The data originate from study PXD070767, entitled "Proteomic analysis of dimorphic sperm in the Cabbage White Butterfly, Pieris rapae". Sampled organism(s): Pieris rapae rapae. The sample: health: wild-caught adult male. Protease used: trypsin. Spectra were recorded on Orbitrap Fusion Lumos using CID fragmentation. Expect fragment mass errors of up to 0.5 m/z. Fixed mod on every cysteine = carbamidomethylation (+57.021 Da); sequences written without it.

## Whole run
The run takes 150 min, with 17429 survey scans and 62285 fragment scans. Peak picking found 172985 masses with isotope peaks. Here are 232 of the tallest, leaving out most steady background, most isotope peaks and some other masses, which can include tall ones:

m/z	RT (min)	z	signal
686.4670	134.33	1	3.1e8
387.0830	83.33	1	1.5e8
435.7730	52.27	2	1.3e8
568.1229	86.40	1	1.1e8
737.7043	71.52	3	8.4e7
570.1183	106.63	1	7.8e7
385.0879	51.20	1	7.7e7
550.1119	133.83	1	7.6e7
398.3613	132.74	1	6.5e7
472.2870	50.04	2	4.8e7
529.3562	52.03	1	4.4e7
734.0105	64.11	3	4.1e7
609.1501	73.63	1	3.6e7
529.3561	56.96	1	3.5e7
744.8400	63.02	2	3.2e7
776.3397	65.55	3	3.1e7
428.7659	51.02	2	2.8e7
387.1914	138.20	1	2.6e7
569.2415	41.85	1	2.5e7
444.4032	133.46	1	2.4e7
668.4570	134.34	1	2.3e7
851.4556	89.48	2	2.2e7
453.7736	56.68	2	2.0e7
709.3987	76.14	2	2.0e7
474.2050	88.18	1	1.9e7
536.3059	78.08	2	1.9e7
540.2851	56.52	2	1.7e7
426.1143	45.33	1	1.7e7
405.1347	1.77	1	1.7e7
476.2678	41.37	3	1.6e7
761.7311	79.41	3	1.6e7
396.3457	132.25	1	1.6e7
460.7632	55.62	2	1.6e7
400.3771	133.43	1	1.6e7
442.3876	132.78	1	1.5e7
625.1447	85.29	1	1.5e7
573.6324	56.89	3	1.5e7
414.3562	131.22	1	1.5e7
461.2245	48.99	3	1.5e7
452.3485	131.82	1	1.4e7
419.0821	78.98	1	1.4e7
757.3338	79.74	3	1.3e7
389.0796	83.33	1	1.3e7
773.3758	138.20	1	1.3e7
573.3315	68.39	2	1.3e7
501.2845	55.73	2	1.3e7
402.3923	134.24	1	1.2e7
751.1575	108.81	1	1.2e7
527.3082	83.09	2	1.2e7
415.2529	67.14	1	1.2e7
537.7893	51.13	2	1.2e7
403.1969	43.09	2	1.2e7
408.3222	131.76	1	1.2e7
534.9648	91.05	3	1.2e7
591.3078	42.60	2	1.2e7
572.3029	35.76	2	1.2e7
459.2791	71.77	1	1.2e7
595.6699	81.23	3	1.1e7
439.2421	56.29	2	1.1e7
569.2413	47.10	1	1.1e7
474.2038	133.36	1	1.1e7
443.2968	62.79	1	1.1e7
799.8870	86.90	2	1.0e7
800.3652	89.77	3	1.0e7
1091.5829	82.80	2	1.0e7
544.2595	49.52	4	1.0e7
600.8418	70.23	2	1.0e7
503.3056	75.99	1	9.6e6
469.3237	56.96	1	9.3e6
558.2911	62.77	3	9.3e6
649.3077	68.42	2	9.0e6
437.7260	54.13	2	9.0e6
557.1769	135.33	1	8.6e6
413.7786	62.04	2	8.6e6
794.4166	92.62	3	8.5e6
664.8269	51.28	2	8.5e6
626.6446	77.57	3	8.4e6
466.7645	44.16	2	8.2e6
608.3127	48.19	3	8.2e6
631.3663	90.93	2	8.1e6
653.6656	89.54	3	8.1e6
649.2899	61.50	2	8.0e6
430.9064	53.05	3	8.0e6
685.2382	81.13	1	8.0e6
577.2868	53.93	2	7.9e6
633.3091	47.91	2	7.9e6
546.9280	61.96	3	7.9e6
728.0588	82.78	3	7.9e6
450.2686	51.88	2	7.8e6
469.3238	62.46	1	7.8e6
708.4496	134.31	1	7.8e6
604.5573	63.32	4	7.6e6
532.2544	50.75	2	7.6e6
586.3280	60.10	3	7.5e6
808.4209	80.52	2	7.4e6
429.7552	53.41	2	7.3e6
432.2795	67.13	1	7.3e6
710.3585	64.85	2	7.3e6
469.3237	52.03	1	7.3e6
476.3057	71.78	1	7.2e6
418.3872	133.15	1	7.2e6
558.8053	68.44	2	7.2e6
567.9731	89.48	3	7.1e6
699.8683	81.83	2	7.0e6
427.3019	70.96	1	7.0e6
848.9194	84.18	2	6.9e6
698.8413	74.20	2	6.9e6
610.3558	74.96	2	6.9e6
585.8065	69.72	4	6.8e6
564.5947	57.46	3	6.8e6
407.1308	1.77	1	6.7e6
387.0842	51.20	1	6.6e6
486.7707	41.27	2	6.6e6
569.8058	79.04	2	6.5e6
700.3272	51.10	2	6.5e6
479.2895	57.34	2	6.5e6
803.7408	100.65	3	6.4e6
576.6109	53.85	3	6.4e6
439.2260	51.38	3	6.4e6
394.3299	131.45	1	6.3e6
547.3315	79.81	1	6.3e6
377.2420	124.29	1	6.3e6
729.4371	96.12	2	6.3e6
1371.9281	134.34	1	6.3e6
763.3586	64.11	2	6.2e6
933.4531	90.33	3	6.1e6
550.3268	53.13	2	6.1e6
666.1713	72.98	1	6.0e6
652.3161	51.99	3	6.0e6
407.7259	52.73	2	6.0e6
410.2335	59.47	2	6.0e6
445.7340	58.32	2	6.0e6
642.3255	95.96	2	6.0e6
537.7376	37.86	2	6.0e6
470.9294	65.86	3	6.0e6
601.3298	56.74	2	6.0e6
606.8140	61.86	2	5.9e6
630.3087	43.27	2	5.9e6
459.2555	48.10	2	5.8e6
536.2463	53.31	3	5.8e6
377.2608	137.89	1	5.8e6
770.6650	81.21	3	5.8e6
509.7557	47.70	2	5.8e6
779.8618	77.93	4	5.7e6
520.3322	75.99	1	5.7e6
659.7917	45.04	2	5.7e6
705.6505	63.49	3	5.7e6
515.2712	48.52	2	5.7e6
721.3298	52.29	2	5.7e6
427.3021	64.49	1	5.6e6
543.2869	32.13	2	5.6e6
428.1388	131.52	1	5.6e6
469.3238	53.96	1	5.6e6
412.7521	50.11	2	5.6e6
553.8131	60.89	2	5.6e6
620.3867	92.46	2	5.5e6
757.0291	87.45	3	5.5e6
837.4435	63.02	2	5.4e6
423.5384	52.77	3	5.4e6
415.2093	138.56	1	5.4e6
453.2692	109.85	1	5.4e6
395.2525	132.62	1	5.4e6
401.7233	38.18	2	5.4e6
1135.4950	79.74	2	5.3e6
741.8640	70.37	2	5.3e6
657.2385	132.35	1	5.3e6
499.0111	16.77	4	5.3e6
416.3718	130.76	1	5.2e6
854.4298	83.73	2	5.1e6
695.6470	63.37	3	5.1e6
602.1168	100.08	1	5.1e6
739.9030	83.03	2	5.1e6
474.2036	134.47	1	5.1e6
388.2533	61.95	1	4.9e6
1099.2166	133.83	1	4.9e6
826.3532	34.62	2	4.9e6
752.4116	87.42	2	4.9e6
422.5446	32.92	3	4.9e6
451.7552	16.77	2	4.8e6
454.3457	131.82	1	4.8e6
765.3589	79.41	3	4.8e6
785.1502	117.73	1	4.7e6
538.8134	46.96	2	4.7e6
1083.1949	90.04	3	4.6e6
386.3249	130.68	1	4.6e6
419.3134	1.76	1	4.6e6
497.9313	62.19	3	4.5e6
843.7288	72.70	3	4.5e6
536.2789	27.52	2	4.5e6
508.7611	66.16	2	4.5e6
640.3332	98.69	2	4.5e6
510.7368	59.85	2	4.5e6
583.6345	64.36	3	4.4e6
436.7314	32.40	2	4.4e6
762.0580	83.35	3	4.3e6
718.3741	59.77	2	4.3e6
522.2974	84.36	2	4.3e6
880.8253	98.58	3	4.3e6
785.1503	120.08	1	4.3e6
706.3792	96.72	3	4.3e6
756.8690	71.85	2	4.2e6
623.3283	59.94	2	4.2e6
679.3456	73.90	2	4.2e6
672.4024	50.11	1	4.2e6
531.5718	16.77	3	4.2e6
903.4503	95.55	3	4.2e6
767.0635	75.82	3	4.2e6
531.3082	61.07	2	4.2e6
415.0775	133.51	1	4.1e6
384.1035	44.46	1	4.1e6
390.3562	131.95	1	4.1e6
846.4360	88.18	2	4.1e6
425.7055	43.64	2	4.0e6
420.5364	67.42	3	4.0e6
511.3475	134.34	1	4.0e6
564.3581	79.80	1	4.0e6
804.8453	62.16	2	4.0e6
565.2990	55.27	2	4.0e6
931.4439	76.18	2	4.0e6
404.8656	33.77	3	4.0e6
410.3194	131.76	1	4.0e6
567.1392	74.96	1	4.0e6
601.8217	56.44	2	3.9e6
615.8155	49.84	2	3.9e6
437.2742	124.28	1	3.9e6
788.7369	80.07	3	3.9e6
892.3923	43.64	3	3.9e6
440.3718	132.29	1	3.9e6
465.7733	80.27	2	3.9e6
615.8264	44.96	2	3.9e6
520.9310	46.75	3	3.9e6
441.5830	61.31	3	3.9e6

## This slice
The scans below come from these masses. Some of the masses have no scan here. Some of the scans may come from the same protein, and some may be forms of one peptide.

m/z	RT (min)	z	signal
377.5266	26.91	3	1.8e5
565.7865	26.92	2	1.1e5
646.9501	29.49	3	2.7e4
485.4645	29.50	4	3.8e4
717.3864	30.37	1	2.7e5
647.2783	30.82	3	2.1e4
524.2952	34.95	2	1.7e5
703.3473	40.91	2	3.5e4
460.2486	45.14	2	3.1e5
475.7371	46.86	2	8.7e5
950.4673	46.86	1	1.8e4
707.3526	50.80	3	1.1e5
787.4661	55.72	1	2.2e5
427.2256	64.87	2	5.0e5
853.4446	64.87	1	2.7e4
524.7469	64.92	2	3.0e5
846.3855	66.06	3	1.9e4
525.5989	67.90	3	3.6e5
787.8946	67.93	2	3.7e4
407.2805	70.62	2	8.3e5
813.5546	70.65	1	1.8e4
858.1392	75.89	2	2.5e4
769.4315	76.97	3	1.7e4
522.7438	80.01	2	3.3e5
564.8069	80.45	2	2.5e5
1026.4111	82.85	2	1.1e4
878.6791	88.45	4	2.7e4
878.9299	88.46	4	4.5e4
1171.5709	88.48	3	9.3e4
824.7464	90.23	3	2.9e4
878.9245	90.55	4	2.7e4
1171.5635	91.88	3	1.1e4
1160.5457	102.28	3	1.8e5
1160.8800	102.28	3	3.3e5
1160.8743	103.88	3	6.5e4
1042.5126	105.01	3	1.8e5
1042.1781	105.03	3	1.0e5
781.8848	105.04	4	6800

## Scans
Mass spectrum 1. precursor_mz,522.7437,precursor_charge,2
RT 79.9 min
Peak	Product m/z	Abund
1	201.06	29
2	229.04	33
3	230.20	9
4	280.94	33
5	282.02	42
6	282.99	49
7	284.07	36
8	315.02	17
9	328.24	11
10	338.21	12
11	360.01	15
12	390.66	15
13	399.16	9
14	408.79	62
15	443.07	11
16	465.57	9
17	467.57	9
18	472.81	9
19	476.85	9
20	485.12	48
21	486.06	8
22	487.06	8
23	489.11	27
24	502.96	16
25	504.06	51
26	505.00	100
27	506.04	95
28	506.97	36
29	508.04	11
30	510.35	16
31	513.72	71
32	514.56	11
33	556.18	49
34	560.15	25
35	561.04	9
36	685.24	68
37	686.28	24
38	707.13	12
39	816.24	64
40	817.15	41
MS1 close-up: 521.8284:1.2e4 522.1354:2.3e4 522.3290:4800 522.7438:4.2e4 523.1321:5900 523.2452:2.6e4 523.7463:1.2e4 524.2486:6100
Assignment: DLMEAFYR
Confidence: high
Source protein: glutamine synthetase (PIBRA_LOCUS3624, A0A9P0T4N0, Pieris brassicae)
Assigned peaks: a2+ 201.06, b2+ 229.04, y2+ 338.21, b3+ 360.01, y6++ 408.79, y3+ 485.12, y3+ isotope 486.06, b4+ 489.11, prec-H2O++ 513.72, y4+ 556.18, b5+ 560.15, b5+ isotope 561.04, y5+ 685.24, y5+ isotope 686.28, b6+ 707.13, y6+ 816.24, y6+ isotope 817.15

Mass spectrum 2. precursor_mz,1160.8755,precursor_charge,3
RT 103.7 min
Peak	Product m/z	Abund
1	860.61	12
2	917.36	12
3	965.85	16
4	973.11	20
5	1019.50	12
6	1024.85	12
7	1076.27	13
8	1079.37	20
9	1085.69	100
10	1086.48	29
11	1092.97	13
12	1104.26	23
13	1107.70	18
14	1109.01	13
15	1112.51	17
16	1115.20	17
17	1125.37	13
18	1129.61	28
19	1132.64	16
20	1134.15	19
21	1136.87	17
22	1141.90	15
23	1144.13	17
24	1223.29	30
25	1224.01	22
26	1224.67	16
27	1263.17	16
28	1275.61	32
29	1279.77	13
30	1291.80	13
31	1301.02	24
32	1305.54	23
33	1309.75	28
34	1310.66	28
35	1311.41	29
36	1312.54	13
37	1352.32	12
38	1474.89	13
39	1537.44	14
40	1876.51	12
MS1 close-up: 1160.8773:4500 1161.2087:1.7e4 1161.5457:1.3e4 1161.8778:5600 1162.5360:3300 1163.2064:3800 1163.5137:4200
Assignment: LAEEYGTVATFEPQPIEDWPGN(+0.98)GTFVYFSSK
Confidence: low
Source protein: glutamine synthetase (PIBRA_LOCUS3624, A0A9P0T4N0, Pieris brassicae), if the peptide is right
Assigned peaks: y17++ 973.11, y19++ 1085.69, y21++ or b22++ 1223.29, y23++ 1309.75, b12+ 1311.41, b12+ isotope 1312.54

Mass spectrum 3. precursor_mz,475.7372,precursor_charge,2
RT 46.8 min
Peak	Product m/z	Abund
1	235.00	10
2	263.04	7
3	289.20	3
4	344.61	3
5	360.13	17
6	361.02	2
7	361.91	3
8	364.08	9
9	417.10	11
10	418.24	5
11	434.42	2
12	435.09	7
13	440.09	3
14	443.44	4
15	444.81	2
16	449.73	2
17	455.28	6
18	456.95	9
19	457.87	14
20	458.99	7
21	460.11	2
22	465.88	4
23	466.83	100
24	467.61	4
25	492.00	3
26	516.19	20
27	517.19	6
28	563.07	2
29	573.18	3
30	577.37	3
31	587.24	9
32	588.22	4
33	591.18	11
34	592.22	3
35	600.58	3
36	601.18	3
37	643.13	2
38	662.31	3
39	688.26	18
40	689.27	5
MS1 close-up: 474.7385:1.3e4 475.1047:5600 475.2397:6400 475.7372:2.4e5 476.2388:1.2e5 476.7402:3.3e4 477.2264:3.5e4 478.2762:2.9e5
Assignment: DFTAGVANR
Confidence: high
Source protein: glutamine synthetase (PIBRA_LOCUS3624, A0A9P0T4N0, Pieris brassicae)
Assigned peaks: a2+ 235.00, b2+ 263.04, y2+ 289.20, y7++ 344.61, y3+ 360.13, y3+ isotope 361.02, b3+ 364.08, b4-H2O+ 417.10, b4+ 435.09, prec-H2O++ 466.83, y5+ 516.19, y5+ isotope 517.19, b6-H2O+ 573.18, y6+ 587.24, y6+ isotope 588.22, b6+ 591.18, b6+ isotope 592.22, b7+ 662.31, y7+ 688.26, y7+ isotope 689.27

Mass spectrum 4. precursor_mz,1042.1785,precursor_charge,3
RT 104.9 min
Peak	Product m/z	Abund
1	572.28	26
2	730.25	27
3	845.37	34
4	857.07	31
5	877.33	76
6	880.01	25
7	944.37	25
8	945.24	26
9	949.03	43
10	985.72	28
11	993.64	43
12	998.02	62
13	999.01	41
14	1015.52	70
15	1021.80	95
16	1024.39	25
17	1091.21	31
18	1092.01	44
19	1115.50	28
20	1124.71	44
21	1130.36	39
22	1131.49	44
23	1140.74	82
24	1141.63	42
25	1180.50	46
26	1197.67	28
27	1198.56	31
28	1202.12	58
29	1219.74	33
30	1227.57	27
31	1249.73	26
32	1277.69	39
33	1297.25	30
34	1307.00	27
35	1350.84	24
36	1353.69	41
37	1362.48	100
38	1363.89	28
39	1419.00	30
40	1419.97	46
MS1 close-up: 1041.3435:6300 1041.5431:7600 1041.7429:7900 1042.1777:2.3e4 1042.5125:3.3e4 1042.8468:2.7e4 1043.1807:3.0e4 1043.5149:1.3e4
Assignment: KYEDLEVPCDDILAAYVWVDGTGINLR
Confidence: fairly high
Source protein: glutamine synthetase (PIBRA_LOCUS3624, A0A9P0T4N0, Pieris brassicae)
Assigned peaks: y5+ 572.28, y7+ 730.25, y8+ 845.37, b7+ 877.33, y9+ 944.37, b17++ 998.02, b18++ 1091.21, y20-H2O++ 1115.50, y20++ 1124.71, y10+ 1130.36, b19++ 1140.74, b20++ 1198.56, b24++ 1362.48, b25++ 1419.00

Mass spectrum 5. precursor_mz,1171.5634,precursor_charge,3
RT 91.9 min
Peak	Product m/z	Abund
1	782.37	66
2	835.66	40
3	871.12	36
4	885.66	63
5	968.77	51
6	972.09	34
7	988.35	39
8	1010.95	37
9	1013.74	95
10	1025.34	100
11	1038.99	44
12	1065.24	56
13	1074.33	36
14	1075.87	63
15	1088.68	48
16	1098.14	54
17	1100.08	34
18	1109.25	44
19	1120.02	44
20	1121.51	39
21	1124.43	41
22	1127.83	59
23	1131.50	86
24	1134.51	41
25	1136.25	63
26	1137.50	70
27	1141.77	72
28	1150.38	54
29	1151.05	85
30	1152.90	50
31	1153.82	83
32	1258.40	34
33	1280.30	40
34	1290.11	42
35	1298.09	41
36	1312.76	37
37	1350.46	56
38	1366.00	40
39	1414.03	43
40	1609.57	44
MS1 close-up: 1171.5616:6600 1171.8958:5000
Assignment: not identified

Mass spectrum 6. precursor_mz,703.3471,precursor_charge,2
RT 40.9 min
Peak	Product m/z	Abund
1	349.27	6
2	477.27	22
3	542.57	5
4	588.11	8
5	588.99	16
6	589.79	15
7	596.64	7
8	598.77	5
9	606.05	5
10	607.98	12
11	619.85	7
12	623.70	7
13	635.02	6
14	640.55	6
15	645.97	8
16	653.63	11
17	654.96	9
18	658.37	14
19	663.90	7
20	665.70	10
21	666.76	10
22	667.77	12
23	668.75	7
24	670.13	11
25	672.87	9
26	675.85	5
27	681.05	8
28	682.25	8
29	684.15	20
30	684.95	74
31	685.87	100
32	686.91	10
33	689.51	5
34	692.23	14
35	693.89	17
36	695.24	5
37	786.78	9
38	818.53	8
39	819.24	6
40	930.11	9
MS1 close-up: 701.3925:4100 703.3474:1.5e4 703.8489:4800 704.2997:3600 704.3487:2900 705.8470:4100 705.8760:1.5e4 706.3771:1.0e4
Assignment: EVASNSELVQSSR
Confidence: low
Source protein: Keratin, type I cytoskeletal 16 (KRT16, P08779, Homo sapiens) (or a close relative), a common contaminant, if the peptide is right
Assigned peaks: y3+ 349.27, y4+ 477.27, b6+ 588.11, y6+ 689.51, y7+ 818.53

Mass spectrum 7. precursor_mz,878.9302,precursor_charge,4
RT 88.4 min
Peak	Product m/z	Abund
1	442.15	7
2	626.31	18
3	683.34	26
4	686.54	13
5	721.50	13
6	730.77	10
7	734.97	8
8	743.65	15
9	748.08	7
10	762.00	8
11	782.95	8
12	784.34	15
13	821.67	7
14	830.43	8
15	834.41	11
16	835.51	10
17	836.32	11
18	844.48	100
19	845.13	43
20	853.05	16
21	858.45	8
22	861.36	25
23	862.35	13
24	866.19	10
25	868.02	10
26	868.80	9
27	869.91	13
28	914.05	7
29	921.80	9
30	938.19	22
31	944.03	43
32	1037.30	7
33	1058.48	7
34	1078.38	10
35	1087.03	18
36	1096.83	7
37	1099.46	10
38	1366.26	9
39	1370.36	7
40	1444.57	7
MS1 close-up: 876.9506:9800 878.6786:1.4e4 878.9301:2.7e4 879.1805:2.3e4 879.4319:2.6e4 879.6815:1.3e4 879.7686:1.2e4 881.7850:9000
Assignment: CCLYAGIHLNGINPGTTPSQWNFQVGPSPGIR via the M+1 peak
Confidence: fairly high
Source protein: glutamine synthetase (PIBRA_LOCUS3624, A0A9P0T4N0, Pieris brassicae)
Assigned peaks: y4+ 442.15, y6+ 626.31, y7+ 683.34, y13++ or b13++ 743.65, b17++ 921.80, b20++ 1078.38

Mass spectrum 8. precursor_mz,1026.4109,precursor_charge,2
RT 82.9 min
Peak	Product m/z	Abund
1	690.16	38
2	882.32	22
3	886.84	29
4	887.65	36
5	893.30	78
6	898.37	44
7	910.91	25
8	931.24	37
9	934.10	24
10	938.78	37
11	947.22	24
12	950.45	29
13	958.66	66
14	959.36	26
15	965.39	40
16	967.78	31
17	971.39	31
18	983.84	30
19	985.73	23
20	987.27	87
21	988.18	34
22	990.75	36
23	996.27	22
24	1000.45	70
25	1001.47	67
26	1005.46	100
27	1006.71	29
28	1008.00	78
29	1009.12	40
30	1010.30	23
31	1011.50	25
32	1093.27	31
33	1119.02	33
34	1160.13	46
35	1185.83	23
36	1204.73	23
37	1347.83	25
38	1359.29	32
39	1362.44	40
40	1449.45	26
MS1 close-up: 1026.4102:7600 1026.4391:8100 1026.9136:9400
Assignment: unidentified

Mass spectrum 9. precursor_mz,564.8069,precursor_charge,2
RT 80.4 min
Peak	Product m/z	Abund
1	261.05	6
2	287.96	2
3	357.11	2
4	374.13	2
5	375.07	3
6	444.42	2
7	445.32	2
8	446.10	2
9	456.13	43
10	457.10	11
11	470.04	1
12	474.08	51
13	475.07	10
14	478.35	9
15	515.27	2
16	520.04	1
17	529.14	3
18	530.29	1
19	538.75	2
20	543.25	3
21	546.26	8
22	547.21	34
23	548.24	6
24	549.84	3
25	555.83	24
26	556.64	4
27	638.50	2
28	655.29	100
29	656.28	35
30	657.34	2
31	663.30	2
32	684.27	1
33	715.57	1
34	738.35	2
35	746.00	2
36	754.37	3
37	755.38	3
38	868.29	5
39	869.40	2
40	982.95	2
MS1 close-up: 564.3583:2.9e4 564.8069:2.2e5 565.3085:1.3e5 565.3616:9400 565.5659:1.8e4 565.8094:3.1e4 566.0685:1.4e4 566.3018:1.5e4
Assignment: (+42.01)-MNSVPIALNK
Confidence: high
Source protein: glutamine synthetase (PIBRA_LOCUS3624, A0A9P0T4N0, Pieris brassicae)
Assigned peaks: y2+ 261.05, y3+ 374.13, b3+ 375.07, y4+ 445.32, b4-H2O+ 456.13, b4+ 474.08, b4+ isotope 475.07, y9++ 478.35, a5+ 543.25, prec-H2O++ 555.83, y6+ 655.29, y6+ isotope 656.28, b6+ 684.27, y7+ 754.37, b8+ 868.29, b8+ isotope 869.40

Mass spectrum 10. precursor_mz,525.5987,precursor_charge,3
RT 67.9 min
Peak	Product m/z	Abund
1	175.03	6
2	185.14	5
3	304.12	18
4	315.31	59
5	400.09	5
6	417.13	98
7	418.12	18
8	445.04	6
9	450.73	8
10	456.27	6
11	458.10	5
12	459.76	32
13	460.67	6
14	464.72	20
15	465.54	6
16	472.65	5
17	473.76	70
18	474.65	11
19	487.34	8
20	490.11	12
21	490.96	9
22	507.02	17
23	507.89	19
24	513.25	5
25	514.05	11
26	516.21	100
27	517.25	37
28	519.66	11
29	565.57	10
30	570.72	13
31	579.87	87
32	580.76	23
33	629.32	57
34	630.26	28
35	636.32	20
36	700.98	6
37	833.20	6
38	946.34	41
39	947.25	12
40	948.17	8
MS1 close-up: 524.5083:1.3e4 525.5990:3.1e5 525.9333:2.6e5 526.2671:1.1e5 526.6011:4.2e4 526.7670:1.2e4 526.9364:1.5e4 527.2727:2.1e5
Assignment: DMREEDGILVIER
Confidence: high
Source protein: glutamine synthetase (PIBRA_LOCUS3624, A0A9P0T4N0, Pieris brassicae)
Assigned peaks: y1+ 175.03, y2+ 304.12, y5++ 315.31, y3+ or b7++ 417.13, b8-H2O++ 464.72, b8++ 473.76, y12+++ 487.34, y9-H2O++ 513.25, y4+ 516.21, y4+ isotope 517.25, prec-H2O+++ 519.66, b10-H2O++ 570.72, b10++ 579.87, y5+ 629.32, y5+ isotope 630.26, b11++ 636.32, b12++ 700.98, b7+ 833.20, b8+ 946.34, b8+ isotope 947.25

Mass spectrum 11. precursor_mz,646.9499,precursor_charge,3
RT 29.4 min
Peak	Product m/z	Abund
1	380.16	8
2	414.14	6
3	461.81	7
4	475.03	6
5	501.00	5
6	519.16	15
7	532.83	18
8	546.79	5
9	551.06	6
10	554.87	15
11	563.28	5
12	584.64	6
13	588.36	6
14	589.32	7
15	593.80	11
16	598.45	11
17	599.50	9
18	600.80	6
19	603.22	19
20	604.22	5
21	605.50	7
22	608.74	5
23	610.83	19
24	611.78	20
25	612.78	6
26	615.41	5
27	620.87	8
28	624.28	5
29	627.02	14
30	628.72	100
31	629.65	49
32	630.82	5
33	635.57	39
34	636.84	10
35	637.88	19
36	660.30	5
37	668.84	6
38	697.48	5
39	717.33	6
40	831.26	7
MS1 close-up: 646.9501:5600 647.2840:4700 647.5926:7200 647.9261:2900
Assignment: HGAHINEYDANNGADNAR
Confidence: fairly high
Source protein: glutamine synthetase (PIBRA_LOCUS3624, A0A9P0T4N0, Pieris brassicae)
Assigned peaks: y4+ 475.03, b9++ 519.16, b10++ 554.87, y6+ 603.22, y6+ isotope 604.22, b11++ 611.78, b12++ 668.84, b13++ 697.48, y7+ 717.33, y8+ 831.26

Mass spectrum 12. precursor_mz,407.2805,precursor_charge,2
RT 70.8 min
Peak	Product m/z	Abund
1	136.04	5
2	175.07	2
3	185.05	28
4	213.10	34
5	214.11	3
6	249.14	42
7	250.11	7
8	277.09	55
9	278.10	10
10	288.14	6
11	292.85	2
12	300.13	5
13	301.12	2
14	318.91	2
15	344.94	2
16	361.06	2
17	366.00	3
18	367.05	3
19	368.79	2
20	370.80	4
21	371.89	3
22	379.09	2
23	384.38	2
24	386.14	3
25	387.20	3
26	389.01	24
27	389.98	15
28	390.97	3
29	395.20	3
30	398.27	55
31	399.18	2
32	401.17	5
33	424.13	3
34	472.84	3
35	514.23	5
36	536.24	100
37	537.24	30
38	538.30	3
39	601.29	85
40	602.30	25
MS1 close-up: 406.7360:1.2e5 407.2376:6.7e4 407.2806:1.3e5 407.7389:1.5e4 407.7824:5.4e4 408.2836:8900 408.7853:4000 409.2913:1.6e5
Assignment: VISILLR
Confidence: high
Source protein: glutamine synthetase (PIBRA_LOCUS3624, A0A9P0T4N0, Pieris brassicae)
Assigned peaks: y1+ 175.07, a2+ 185.05, b2+ 213.10, y2+ 288.14, b3+ 300.13, b4-H2O+ 395.20, prec-H2O++ 398.27, y3+ 401.17, y4+ 514.23, y5+ 601.29, y5+ isotope 602.30

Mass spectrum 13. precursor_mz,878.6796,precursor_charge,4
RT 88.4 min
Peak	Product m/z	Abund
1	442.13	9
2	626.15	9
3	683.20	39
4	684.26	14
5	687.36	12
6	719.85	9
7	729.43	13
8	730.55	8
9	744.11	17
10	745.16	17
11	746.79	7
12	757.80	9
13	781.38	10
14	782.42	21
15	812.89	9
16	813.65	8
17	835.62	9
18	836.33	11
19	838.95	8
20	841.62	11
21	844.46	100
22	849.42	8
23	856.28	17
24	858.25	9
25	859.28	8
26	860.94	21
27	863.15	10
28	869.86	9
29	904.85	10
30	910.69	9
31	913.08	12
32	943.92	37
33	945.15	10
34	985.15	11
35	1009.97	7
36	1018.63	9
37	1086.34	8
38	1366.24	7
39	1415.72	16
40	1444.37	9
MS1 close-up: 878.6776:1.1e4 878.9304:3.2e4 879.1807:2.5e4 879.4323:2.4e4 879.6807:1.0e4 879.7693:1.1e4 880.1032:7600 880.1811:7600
Assignment: CCLYAGIHLNGINPGTTPSQWNFQVGPSPGIR
Confidence: low
Source protein: glutamine synthetase (PIBRA_LOCUS3624, A0A9P0T4N0, Pieris brassicae), if the peptide is right
Assigned peaks: y4+ 442.13, y6+ 626.15, y7+ 683.20, y7+ isotope 684.26, b13++ 744.11, y8+ 782.42, y15++ 835.62, b17-H2O++ 913.08

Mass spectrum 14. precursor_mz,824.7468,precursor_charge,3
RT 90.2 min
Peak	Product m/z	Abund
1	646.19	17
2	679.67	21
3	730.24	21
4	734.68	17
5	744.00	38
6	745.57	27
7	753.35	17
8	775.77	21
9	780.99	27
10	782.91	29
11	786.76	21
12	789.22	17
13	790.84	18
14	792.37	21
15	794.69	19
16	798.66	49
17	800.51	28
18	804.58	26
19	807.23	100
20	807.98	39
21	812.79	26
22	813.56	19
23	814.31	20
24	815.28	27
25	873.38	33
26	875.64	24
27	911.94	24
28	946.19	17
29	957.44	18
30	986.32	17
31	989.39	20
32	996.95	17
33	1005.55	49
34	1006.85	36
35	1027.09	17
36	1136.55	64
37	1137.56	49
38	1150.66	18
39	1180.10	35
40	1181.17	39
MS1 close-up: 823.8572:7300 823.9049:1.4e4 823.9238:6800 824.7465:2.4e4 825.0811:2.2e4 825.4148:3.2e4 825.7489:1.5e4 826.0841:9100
Assignment: ISDFSTAYEHTAYINLLEGISK
Confidence: fairly high
Source protein: Complement component 1 Q subcomponent-binding protein, mitochondrial (PIBRA_LOCUS5119, A0A9P0TFG1, Pieris brassicae)
Assigned peaks: y6+ 646.19, y13++ 730.24, b13++ 744.00, y14++ 794.69, b14++ 800.51, y8+ 873.38, y16++ 911.94, y18++ 1005.55, y20++ 1136.55, y21++ 1180.10

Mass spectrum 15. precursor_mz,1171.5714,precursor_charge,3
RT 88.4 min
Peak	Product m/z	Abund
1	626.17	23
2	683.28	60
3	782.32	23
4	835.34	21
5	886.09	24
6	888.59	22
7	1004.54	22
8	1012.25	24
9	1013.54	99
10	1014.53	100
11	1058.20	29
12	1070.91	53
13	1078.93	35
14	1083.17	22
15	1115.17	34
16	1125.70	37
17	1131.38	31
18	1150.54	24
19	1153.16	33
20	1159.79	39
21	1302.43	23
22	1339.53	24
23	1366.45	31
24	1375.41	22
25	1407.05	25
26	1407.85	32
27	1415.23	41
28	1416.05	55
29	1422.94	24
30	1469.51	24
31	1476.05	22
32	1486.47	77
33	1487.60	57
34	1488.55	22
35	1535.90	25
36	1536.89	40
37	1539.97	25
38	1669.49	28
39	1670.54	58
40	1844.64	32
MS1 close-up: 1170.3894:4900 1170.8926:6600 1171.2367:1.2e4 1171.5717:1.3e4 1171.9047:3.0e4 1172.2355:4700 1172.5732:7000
Assignment: CCLYAGIHLNGINPGTTPSQWNFQVGPSPGIR via the M+1 peak
Confidence: medium
Other possibilities: CCLYAGIHLN(+0.98)GINPGTTPSQWNFQVGPSPGIR [very low]
Either deamidation, or the instrument picked a heavier isotope.
Source protein: glutamine synthetase (PIBRA_LOCUS3624, A0A9P0T4N0, Pieris brassicae)
Assigned peaks for the first candidate: y6+ 626.17, y7+ 683.28, y8+ 782.32, y15++ 835.34, y16++ 886.09, y19-H2O++ 1004.54, y19++ 1013.54, y20++ 1070.91, y12-H2O+ 1339.53, b25++ 1415.23, y27++ 1422.94, b13-NH3+ 1469.51, b13+ 1486.47, b13+ isotope 1487.60, b28++ 1535.90, y29++ 1539.97, y15+ or b31++ 1669.49

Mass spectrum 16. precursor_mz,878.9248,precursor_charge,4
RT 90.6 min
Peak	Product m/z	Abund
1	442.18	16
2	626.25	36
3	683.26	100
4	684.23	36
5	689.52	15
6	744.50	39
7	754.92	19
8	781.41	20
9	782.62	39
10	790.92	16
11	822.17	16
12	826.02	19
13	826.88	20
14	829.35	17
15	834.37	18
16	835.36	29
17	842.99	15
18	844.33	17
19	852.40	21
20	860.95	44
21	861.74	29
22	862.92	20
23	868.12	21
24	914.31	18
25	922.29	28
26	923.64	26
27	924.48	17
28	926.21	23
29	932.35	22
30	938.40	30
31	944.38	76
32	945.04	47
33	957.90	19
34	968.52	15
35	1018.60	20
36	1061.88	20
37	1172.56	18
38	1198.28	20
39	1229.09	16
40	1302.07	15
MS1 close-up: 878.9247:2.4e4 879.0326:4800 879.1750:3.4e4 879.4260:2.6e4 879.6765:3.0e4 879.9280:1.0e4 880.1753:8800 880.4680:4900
Assignment: CCLYAGIHLN(+0.98)GINPGTTPSQWNFQVGPSPGIR
Confidence: low
Other possibilities: CCLYAGIHLNGIN(+0.98)PGTTPSQWNFQVGPSPGIR [very low]
The site of the modification is ambiguous.
Source protein: glutamine synthetase (PIBRA_LOCUS3624, A0A9P0T4N0, Pieris brassicae), if the peptide is right
Assigned peaks for the first candidate: y4+ 442.18, y6+ 626.25, y7+ 683.26, y7+ isotope 684.23, b13++ 744.50, y8+ 782.62, y15++ 835.36, b17++ 922.29, b23++ 1302.07

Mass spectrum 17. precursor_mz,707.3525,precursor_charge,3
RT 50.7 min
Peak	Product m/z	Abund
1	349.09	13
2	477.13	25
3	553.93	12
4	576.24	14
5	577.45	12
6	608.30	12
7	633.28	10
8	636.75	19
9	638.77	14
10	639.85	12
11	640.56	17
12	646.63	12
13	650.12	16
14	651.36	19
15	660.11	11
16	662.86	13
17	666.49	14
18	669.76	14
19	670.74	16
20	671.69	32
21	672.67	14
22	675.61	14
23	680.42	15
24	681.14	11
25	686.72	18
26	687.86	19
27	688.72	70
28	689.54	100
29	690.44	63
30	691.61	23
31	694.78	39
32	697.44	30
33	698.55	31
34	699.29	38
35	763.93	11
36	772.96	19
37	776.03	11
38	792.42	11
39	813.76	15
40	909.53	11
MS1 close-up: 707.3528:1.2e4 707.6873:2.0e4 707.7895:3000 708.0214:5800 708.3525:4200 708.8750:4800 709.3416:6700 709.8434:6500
Assignment: TEELNKEVASNSELVQSSR
Confidence: fairly high
Source protein: Keratin, type I cytoskeletal 16 (KRT16, P08779, Homo sapiens) (or a close relative), a common contaminant
Assigned peaks: y3+ 349.09, y4+ 477.13, y10++ 553.93, y5+ 576.24, b11++ 608.30, y12++ 638.77, y6+ 689.54, b14-H2O++ 763.93, b14++ 772.96

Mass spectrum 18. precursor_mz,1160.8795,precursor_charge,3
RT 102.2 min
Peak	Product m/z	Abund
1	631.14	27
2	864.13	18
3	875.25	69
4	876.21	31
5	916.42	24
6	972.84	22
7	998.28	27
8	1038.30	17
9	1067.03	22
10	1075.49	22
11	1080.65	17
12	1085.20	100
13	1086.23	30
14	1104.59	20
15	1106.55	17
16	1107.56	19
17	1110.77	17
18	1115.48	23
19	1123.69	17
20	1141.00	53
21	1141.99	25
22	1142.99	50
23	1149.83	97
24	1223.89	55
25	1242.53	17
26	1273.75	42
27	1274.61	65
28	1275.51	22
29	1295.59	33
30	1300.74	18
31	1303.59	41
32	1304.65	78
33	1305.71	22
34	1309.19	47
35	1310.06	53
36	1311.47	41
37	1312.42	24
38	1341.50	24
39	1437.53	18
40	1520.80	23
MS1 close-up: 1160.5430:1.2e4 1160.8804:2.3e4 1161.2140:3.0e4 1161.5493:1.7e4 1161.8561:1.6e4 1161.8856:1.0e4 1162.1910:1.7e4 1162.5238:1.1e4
Assignment: LAEEYGTVATFEPQPIEDWPGNGTFVYFSSK via the M+1 peak
Confidence: medium
Other possibilities: LAEEYGTVATFEPQPIEDWPGN(+0.98)GTFVYFSSK [very low]
Source protein: glutamine synthetase (PIBRA_LOCUS3624, A0A9P0T4N0, Pieris brassicae)
Assigned peaks for the first candidate: y5+ 631.14, b9-H2O+ 916.42, y17++ 972.84, y19++ 1085.20, y20++ 1149.83, b23-H2O++ 1242.53, y22++ 1273.75, y12+ 1303.59, y23++ 1309.19, b12+ 1311.47, b12+ isotope 1312.42, y26++ 1437.53

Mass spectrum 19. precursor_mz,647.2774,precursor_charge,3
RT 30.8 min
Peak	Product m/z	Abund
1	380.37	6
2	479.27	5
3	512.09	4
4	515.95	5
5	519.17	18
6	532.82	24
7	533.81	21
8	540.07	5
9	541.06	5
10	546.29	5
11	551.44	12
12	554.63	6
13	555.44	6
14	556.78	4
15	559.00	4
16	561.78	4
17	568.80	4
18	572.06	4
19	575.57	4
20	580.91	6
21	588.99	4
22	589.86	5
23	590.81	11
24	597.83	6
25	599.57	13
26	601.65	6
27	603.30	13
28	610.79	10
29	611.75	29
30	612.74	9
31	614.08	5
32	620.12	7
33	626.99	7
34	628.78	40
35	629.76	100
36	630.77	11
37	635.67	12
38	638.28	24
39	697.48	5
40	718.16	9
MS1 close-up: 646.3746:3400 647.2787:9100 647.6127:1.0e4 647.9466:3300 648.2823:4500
Against scan 11, this peptide measures about 0.98 Da heavier. Shared peaks include scan 11's b9++, b11++ and y6+.
Assignment: HGAHINEYDANN(+0.98)GADNAR
Confidence: low
Source protein: glutamine synthetase (PIBRA_LOCUS3624, A0A9P0T4N0, Pieris brassicae), if the peptide is right
Assigned peaks: b9++ 519.17, y5+ 546.29, y6+ 603.30, b11++ 611.75, y7+ 718.16

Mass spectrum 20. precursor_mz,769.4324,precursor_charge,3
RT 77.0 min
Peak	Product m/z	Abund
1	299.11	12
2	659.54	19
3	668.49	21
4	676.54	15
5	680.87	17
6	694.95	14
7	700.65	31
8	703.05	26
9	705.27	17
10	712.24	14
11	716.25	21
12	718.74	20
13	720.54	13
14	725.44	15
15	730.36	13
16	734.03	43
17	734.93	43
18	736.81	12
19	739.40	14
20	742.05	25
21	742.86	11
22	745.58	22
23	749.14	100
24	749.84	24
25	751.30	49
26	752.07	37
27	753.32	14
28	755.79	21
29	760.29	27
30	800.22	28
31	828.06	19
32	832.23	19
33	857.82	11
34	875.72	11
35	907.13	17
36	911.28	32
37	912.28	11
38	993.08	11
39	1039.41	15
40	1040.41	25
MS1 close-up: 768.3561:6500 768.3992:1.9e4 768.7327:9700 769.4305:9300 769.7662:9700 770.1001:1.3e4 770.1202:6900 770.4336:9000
Assignment: NKIIAATIENAQPILQIDNAR
Confidence: very low
Source protein: Keratin, type I cytoskeletal 16 (KRT16, P08779, Homo sapiens) (or a close relative), a common contaminant, if the peptide is right
Assigned peaks: b7+ 712.24, y6+ 716.25, b14++ 739.40, y9+ 1039.41

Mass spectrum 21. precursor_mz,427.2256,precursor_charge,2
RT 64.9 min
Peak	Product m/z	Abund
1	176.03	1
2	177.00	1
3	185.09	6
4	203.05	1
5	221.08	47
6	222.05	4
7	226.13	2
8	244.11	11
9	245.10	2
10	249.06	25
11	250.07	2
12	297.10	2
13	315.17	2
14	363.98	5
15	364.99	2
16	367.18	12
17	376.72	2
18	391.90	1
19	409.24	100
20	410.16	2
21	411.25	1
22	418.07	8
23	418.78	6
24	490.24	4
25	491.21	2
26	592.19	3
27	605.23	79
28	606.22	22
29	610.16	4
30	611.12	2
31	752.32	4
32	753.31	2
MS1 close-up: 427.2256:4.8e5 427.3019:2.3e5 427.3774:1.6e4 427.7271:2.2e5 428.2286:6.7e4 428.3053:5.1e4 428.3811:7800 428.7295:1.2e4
Assignment: TFDFVPK
Confidence: fairly high
Source protein: glutamine synthetase (PIBRA_LOCUS3624, A0A9P0T4N0, Pieris brassicae)
Assigned peaks: a2+ 221.08, y2-H2O+ 226.13, y2+ 244.11, b2+ 249.06, b3+ 363.98, y6++ 376.72, prec-H2O++ 418.07, y4+ 490.24, b5-H2O+ 592.19, y5+ 605.23, y5+ isotope 606.22, b5+ 610.16, y6+ 752.32, y6+ isotope 753.31

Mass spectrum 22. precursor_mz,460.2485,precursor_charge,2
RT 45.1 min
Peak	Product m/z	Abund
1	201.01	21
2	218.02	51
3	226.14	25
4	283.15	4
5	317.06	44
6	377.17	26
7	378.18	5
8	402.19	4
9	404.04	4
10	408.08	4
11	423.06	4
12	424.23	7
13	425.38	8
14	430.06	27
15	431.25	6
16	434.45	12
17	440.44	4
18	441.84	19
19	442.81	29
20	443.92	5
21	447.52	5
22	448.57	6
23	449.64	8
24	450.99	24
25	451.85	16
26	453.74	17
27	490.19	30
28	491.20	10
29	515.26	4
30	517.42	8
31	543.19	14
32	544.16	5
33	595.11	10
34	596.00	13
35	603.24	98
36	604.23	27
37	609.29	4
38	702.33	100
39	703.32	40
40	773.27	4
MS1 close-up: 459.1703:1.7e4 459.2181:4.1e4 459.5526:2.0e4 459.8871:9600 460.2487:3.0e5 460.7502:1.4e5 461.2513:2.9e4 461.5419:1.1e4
Assignment: GCVILTEK
Confidence: high
Source protein: a variant or close relative of glutamine synthetase (PIBRA_LOCUS3624, A0A9P0T4N0, Pieris brassicae)
Assigned peaks: b2+ 218.02, b3+ 317.06, y3+ 377.17, y3+ isotope 378.18, a4+ 402.19, b4+ 430.06, b4+ isotope 431.25, prec-H2O++ 450.99, y4+ 490.19, y4+ isotope 491.20, a5+ 515.26, b5+ 543.19, b5+ isotope 544.16, y5+ 603.24, y5+ isotope 604.23, y6+ 702.33, y6+ isotope 703.32, b7+ 773.27

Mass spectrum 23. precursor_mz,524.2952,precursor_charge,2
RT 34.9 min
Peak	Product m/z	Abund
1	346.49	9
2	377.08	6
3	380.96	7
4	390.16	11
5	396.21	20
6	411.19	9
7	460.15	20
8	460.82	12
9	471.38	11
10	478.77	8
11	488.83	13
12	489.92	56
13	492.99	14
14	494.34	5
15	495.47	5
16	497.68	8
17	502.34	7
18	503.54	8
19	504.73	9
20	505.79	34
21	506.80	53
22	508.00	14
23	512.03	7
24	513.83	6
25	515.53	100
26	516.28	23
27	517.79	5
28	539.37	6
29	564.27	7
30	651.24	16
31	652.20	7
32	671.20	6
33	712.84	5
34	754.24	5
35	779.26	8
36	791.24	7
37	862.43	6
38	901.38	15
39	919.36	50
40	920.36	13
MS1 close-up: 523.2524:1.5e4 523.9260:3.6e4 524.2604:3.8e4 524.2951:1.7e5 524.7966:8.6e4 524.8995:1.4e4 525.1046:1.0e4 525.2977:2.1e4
Compared with scan 22, this peptide measures about 128.09 Da heavier. The peaks in common include that scan's y3+ and y4+. Moved by the same mass: scan 22's b5+ to 671.20 (b6+ here), b7+ to 901.38 (b8+ here).
Assignment: KGCVILTEK
Confidence: high
Source protein: a variant or close relative of glutamine synthetase (PIBRA_LOCUS3624, A0A9P0T4N0, Pieris brassicae)
Assigned peaks: y3+ 377.08, y8++ 460.15, y4+ 489.92, prec-H2O++ 515.53, b6+ 671.20, b7-H2O+ 754.24, y7+ 862.43, b8+ 901.38, y8+ 919.36, y8+ isotope 920.36

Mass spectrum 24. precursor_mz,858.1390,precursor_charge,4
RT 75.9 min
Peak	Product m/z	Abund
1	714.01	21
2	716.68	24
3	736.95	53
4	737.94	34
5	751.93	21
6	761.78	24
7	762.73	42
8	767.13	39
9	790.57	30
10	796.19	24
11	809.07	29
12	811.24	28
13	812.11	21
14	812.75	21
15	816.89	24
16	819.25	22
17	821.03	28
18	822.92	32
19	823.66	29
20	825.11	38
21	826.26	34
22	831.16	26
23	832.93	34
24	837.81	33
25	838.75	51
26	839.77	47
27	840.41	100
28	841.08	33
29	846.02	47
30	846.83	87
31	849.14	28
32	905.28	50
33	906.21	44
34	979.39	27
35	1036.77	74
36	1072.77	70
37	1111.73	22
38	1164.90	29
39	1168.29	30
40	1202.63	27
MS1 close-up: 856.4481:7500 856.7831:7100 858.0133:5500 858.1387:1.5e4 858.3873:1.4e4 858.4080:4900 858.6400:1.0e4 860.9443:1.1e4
Assignment: ITFNVNHTVDSEDFGDDVQQEKQEFAEMR via the M+1 peak
Confidence: fairly high
Source protein: Complement component 1 Q subcomponent-binding protein, mitochondrial (PIBRA_LOCUS5119, A0A9P0TFG1, Pieris brassicae)
Assigned peaks: b13++ 736.95, b15++ 838.75, y15++ 905.28, y16++ or y25-H2O+++ 979.39, y17++ 1036.77

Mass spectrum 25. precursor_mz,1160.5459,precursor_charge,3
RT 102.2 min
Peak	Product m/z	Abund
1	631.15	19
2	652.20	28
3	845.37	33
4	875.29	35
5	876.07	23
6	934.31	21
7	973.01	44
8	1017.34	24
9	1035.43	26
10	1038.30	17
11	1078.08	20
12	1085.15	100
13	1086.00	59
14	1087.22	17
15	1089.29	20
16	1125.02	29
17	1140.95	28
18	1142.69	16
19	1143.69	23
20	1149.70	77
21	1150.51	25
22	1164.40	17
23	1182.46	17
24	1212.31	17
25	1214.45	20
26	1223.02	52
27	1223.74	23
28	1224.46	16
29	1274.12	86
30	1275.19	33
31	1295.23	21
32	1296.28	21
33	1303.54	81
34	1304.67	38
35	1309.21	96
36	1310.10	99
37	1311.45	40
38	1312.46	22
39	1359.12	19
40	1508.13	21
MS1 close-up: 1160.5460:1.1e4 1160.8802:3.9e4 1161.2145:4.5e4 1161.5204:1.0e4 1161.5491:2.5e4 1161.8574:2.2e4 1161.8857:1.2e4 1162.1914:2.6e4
Assignment: LAEEYGTVATFEPQPIEDWPGNGTFVYFSSK
Confidence: fairly high
Source protein: glutamine synthetase (PIBRA_LOCUS3624, A0A9P0T4N0, Pieris brassicae)
Assigned peaks: y5+ 631.15, y12++ 652.20, b8-H2O+ 845.37, b9+ 934.31, b10-H2O+ or y9-H2O+ 1017.34, y9+ or b10+ 1035.43, y19++ 1085.15, b19++ 1089.29, y20-NH3++ or y20-H2O++ 1140.95, y20++ 1149.70, b11-H2O+ 1164.40, b11+ 1182.46, y21++ or b22++ 1223.02, y12+ 1303.54, y12+ isotope 1304.67, y23++ 1309.21, b12+ 1311.45, b12+ isotope 1312.46, y24++ 1359.12

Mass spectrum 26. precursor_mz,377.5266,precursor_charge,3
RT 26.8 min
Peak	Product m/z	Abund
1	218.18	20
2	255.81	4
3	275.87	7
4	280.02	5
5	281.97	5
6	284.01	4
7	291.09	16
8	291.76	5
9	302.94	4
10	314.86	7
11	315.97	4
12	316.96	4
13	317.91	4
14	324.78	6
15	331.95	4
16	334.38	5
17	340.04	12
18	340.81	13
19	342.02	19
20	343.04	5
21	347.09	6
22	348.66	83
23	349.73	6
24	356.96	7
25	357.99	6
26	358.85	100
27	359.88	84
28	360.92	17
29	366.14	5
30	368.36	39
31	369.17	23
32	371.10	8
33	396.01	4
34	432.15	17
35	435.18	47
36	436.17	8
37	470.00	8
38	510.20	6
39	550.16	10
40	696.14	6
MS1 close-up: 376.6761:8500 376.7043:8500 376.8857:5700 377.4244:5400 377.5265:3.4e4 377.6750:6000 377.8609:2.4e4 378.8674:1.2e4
Assignment: RPAANADPYR
Confidence: fairly high
Source protein: glutamine synthetase (PIBRA_LOCUS3624, A0A9P0T4N0, Pieris brassicae)
Assigned peaks: y3++ 218.18, b5++ 255.81, b6++ 291.09, b7-H2O++ or b7-NH3++ 340.04, b7++ 348.66, y6++ 368.36, y3+ 435.18, y3+ isotope 436.17, b5+ 510.20, y4+ 550.16, b7+ 696.14

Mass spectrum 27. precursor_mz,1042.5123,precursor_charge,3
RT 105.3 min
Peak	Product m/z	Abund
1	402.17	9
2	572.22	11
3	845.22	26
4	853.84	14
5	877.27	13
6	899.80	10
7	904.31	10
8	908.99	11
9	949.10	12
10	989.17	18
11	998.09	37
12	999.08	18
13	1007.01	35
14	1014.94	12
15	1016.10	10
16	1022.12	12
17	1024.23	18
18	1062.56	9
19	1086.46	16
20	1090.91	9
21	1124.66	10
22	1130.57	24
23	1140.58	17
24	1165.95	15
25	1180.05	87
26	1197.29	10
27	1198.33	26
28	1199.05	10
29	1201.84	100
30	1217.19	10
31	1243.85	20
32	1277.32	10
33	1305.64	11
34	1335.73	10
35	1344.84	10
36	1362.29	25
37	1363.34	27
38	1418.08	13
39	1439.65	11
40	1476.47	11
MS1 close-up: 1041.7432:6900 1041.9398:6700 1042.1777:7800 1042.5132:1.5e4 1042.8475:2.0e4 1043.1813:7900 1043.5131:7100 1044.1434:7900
Assignment: KYEDLEVPCDDILAAYVWVDGTGINLR via the M+1 peak
Confidence: fairly high
Source protein: glutamine synthetase (PIBRA_LOCUS3624, A0A9P0T4N0, Pieris brassicae)
Assigned peaks: y3+ 402.17, y5+ 572.22, y8+ 845.22, b7+ 877.27, b17++ 998.09, b18++ 1090.91, y20++ 1124.66, y10+ 1130.57, b19++ 1140.58, b20++ 1198.33, b22++ 1277.32, b23++ 1305.64, b24++ 1362.29

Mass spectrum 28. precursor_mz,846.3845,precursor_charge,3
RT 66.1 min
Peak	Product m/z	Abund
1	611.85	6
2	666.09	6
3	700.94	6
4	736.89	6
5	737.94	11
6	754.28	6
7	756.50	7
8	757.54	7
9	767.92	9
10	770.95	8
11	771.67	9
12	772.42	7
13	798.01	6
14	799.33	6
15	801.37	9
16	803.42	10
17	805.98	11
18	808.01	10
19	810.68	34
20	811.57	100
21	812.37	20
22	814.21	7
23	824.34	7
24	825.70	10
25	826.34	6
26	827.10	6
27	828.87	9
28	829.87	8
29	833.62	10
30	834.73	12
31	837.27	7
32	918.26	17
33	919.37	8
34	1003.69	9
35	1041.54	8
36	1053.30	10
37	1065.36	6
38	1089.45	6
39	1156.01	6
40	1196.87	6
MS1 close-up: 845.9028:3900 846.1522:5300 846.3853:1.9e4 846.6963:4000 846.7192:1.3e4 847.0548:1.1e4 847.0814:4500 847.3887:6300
Assignment: ITFNVNHTVDSEDFGDDVQQEK
Confidence: fairly high
Source protein: Complement component 1 Q subcomponent-binding protein, mitochondrial (PIBRA_LOCUS5119, A0A9P0TFG1, Pieris brassicae)
Assigned peaks: b13++ 736.89, y13++ 756.50, b14-H2O++ 801.37, y14++ 805.98, b14++ 810.68, b7+ 826.34, y8+ 918.26, y8+ isotope 919.37, b18++ 1003.69, y9+ 1065.36

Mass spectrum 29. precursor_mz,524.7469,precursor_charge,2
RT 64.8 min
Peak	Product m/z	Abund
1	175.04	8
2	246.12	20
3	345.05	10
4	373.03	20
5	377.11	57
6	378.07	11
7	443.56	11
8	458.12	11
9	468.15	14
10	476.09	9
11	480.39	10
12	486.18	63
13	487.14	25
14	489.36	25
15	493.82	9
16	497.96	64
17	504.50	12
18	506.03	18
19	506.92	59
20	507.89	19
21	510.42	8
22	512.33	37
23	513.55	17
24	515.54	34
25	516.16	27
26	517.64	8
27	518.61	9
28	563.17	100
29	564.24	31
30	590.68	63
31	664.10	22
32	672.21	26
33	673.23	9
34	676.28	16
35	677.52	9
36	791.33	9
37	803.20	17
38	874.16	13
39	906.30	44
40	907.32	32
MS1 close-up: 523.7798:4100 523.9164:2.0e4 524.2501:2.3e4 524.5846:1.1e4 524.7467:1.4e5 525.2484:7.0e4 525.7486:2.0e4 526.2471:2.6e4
Assignment: AADDLWMAR
Confidence: high
Source protein: glutamine synthetase (PIBRA_LOCUS3624, A0A9P0T4N0, Pieris brassicae)
Assigned peaks: y1+ 175.04, y2+ 246.12, a4+ 345.05, b4+ 373.03, y3+ 377.11, y3+ isotope 378.07, a5+ 458.12, b5-H2O+ 468.15, b5+ 486.18, b5+ isotope 487.14, y8++ 489.36, prec-H2O++ 515.54, y4+ 563.17, y4+ isotope 564.24, b6+ 672.21, b6+ isotope 673.23, y5+ 676.28, y6+ 791.33, b7+ 803.20, b8+ 874.16, y7+ 906.30, y7+ isotope 907.32

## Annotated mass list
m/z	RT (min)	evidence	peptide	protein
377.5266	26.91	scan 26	RPAANADPYR	glutamine synthetase (A0A9P0T4N0)
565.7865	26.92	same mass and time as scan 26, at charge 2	RPAANADPYR	glutamine synthetase (A0A9P0T4N0)
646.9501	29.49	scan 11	HGAHINEYDANNGADNAR	glutamine synthetase (A0A9P0T4N0)
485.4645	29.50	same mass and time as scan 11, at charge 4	HGAHINEYDANNGADNAR	glutamine synthetase (A0A9P0T4N0)
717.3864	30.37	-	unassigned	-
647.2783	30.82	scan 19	HGAHINEYDANN(+0.98)GADNAR (uncertain)	glutamine synthetase (A0A9P0T4N0), if the peptide is right
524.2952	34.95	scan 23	KGCVILTEK	a variant or close relative of glutamine synthetase (A0A9P0T4N0)
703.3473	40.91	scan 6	EVASNSELVQSSR (only a guess)	KRT16 of Homo sapiens (or a close relative), a contaminant, if the peptide is right
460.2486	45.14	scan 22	GCVILTEK	a variant or close relative of glutamine synthetase (A0A9P0T4N0)
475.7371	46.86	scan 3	DFTAGVANR	glutamine synthetase (A0A9P0T4N0)
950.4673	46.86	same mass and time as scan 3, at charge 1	DFTAGVANR	glutamine synthetase (A0A9P0T4N0)
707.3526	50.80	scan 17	TEELNKEVASNSELVQSSR	KRT16 of Homo sapiens (or a close relative), a contaminant
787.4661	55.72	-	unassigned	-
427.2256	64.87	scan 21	TFDFVPK	glutamine synthetase (A0A9P0T4N0)
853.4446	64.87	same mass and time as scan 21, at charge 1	TFDFVPK	glutamine synthetase (A0A9P0T4N0)
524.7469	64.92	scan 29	AADDLWMAR	glutamine synthetase (A0A9P0T4N0)
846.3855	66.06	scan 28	ITFNVNHTVDSEDFGDDVQQEK	Complement component 1 Q subcomponent-binding protein, mitochondrial (A0A9P0TFG1)
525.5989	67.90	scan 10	DMREEDGILVIER	glutamine synthetase (A0A9P0T4N0)
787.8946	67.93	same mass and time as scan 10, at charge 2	DMREEDGILVIER	glutamine synthetase (A0A9P0T4N0)
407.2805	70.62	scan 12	VISILLR	glutamine synthetase (A0A9P0T4N0)
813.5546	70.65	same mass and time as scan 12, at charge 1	VISILLR	glutamine synthetase (A0A9P0T4N0)
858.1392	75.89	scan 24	ITFNVNHTVDSEDFGDDVQQEKQEFAEMR via the M+1 peak	Complement component 1 Q subcomponent-binding protein, mitochondrial (A0A9P0TFG1)
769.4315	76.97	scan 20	NKIIAATIENAQPILQIDNAR (only a guess)	KRT16 of Homo sapiens (or a close relative), a contaminant, if the peptide is right
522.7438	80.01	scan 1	DLMEAFYR	glutamine synthetase (A0A9P0T4N0)
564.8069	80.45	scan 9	(+42.01)-MNSVPIALNK	glutamine synthetase (A0A9P0T4N0)
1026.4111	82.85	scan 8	unassigned	-
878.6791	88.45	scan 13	CCLYAGIHLNGINPGTTPSQWNFQVGPSPGIR (uncertain)	glutamine synthetase (A0A9P0T4N0), if the peptide is right
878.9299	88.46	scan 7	CCLYAGIHLNGINPGTTPSQWNFQVGPSPGIR via the M+1 peak	glutamine synthetase (A0A9P0T4N0)
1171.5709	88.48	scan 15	CCLYAGIHLNGINPGTTPSQWNFQVGPSPGIR via the M+1 peak (uncertain)	glutamine synthetase (A0A9P0T4N0)
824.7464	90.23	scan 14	ISDFSTAYEHTAYINLLEGISK	Complement component 1 Q subcomponent-binding protein, mitochondrial (A0A9P0TFG1)
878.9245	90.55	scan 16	CCLYAGIHLN(+0.98)GINPGTTPSQWNFQVGPSPGIR (only a guess)	glutamine synthetase (A0A9P0T4N0), if the peptide is right
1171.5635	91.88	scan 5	unassigned	-
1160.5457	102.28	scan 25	LAEEYGTVATFEPQPIEDWPGNGTFVYFSSK	glutamine synthetase (A0A9P0T4N0)
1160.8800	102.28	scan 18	LAEEYGTVATFEPQPIEDWPGNGTFVYFSSK via the M+1 peak (modification uncertain)	glutamine synthetase (A0A9P0T4N0)
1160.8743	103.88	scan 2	LAEEYGTVATFEPQPIEDWPGN(+0.98)GTFVYFSSK (only a guess)	glutamine synthetase (A0A9P0T4N0), if the peptide is right
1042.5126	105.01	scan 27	KYEDLEVPCDDILAAYVWVDGTGINLR via the M+1 peak	glutamine synthetase (A0A9P0T4N0)
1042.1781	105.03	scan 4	KYEDLEVPCDDILAAYVWVDGTGINLR	glutamine synthetase (A0A9P0T4N0)
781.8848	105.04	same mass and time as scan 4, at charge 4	KYEDLEVPCDDILAAYVWVDGTGINLR	glutamine synthetase (A0A9P0T4N0)

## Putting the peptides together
- Scans 1, 3, 4, 7, 9, 10, 11, 12, 15, 18, 21, 22, 23, 25, 26, 27 and 29: 14 peptides of glutamine synthetase (PIBRA_LOCUS3624, A0A9P0T4N0, Pieris brassicae) or of its close relatives. Scans 2, 13, 16 and 19 may belong here too.
- Scans 14, 24 and 28: 3 peptides of Complement component 1 Q subcomponent-binding protein, mitochondrial (PIBRA_LOCUS5119, A0A9P0TFG1, Pieris brassicae). These scans cover residues 132-160 and 247-268 of its 273 residues.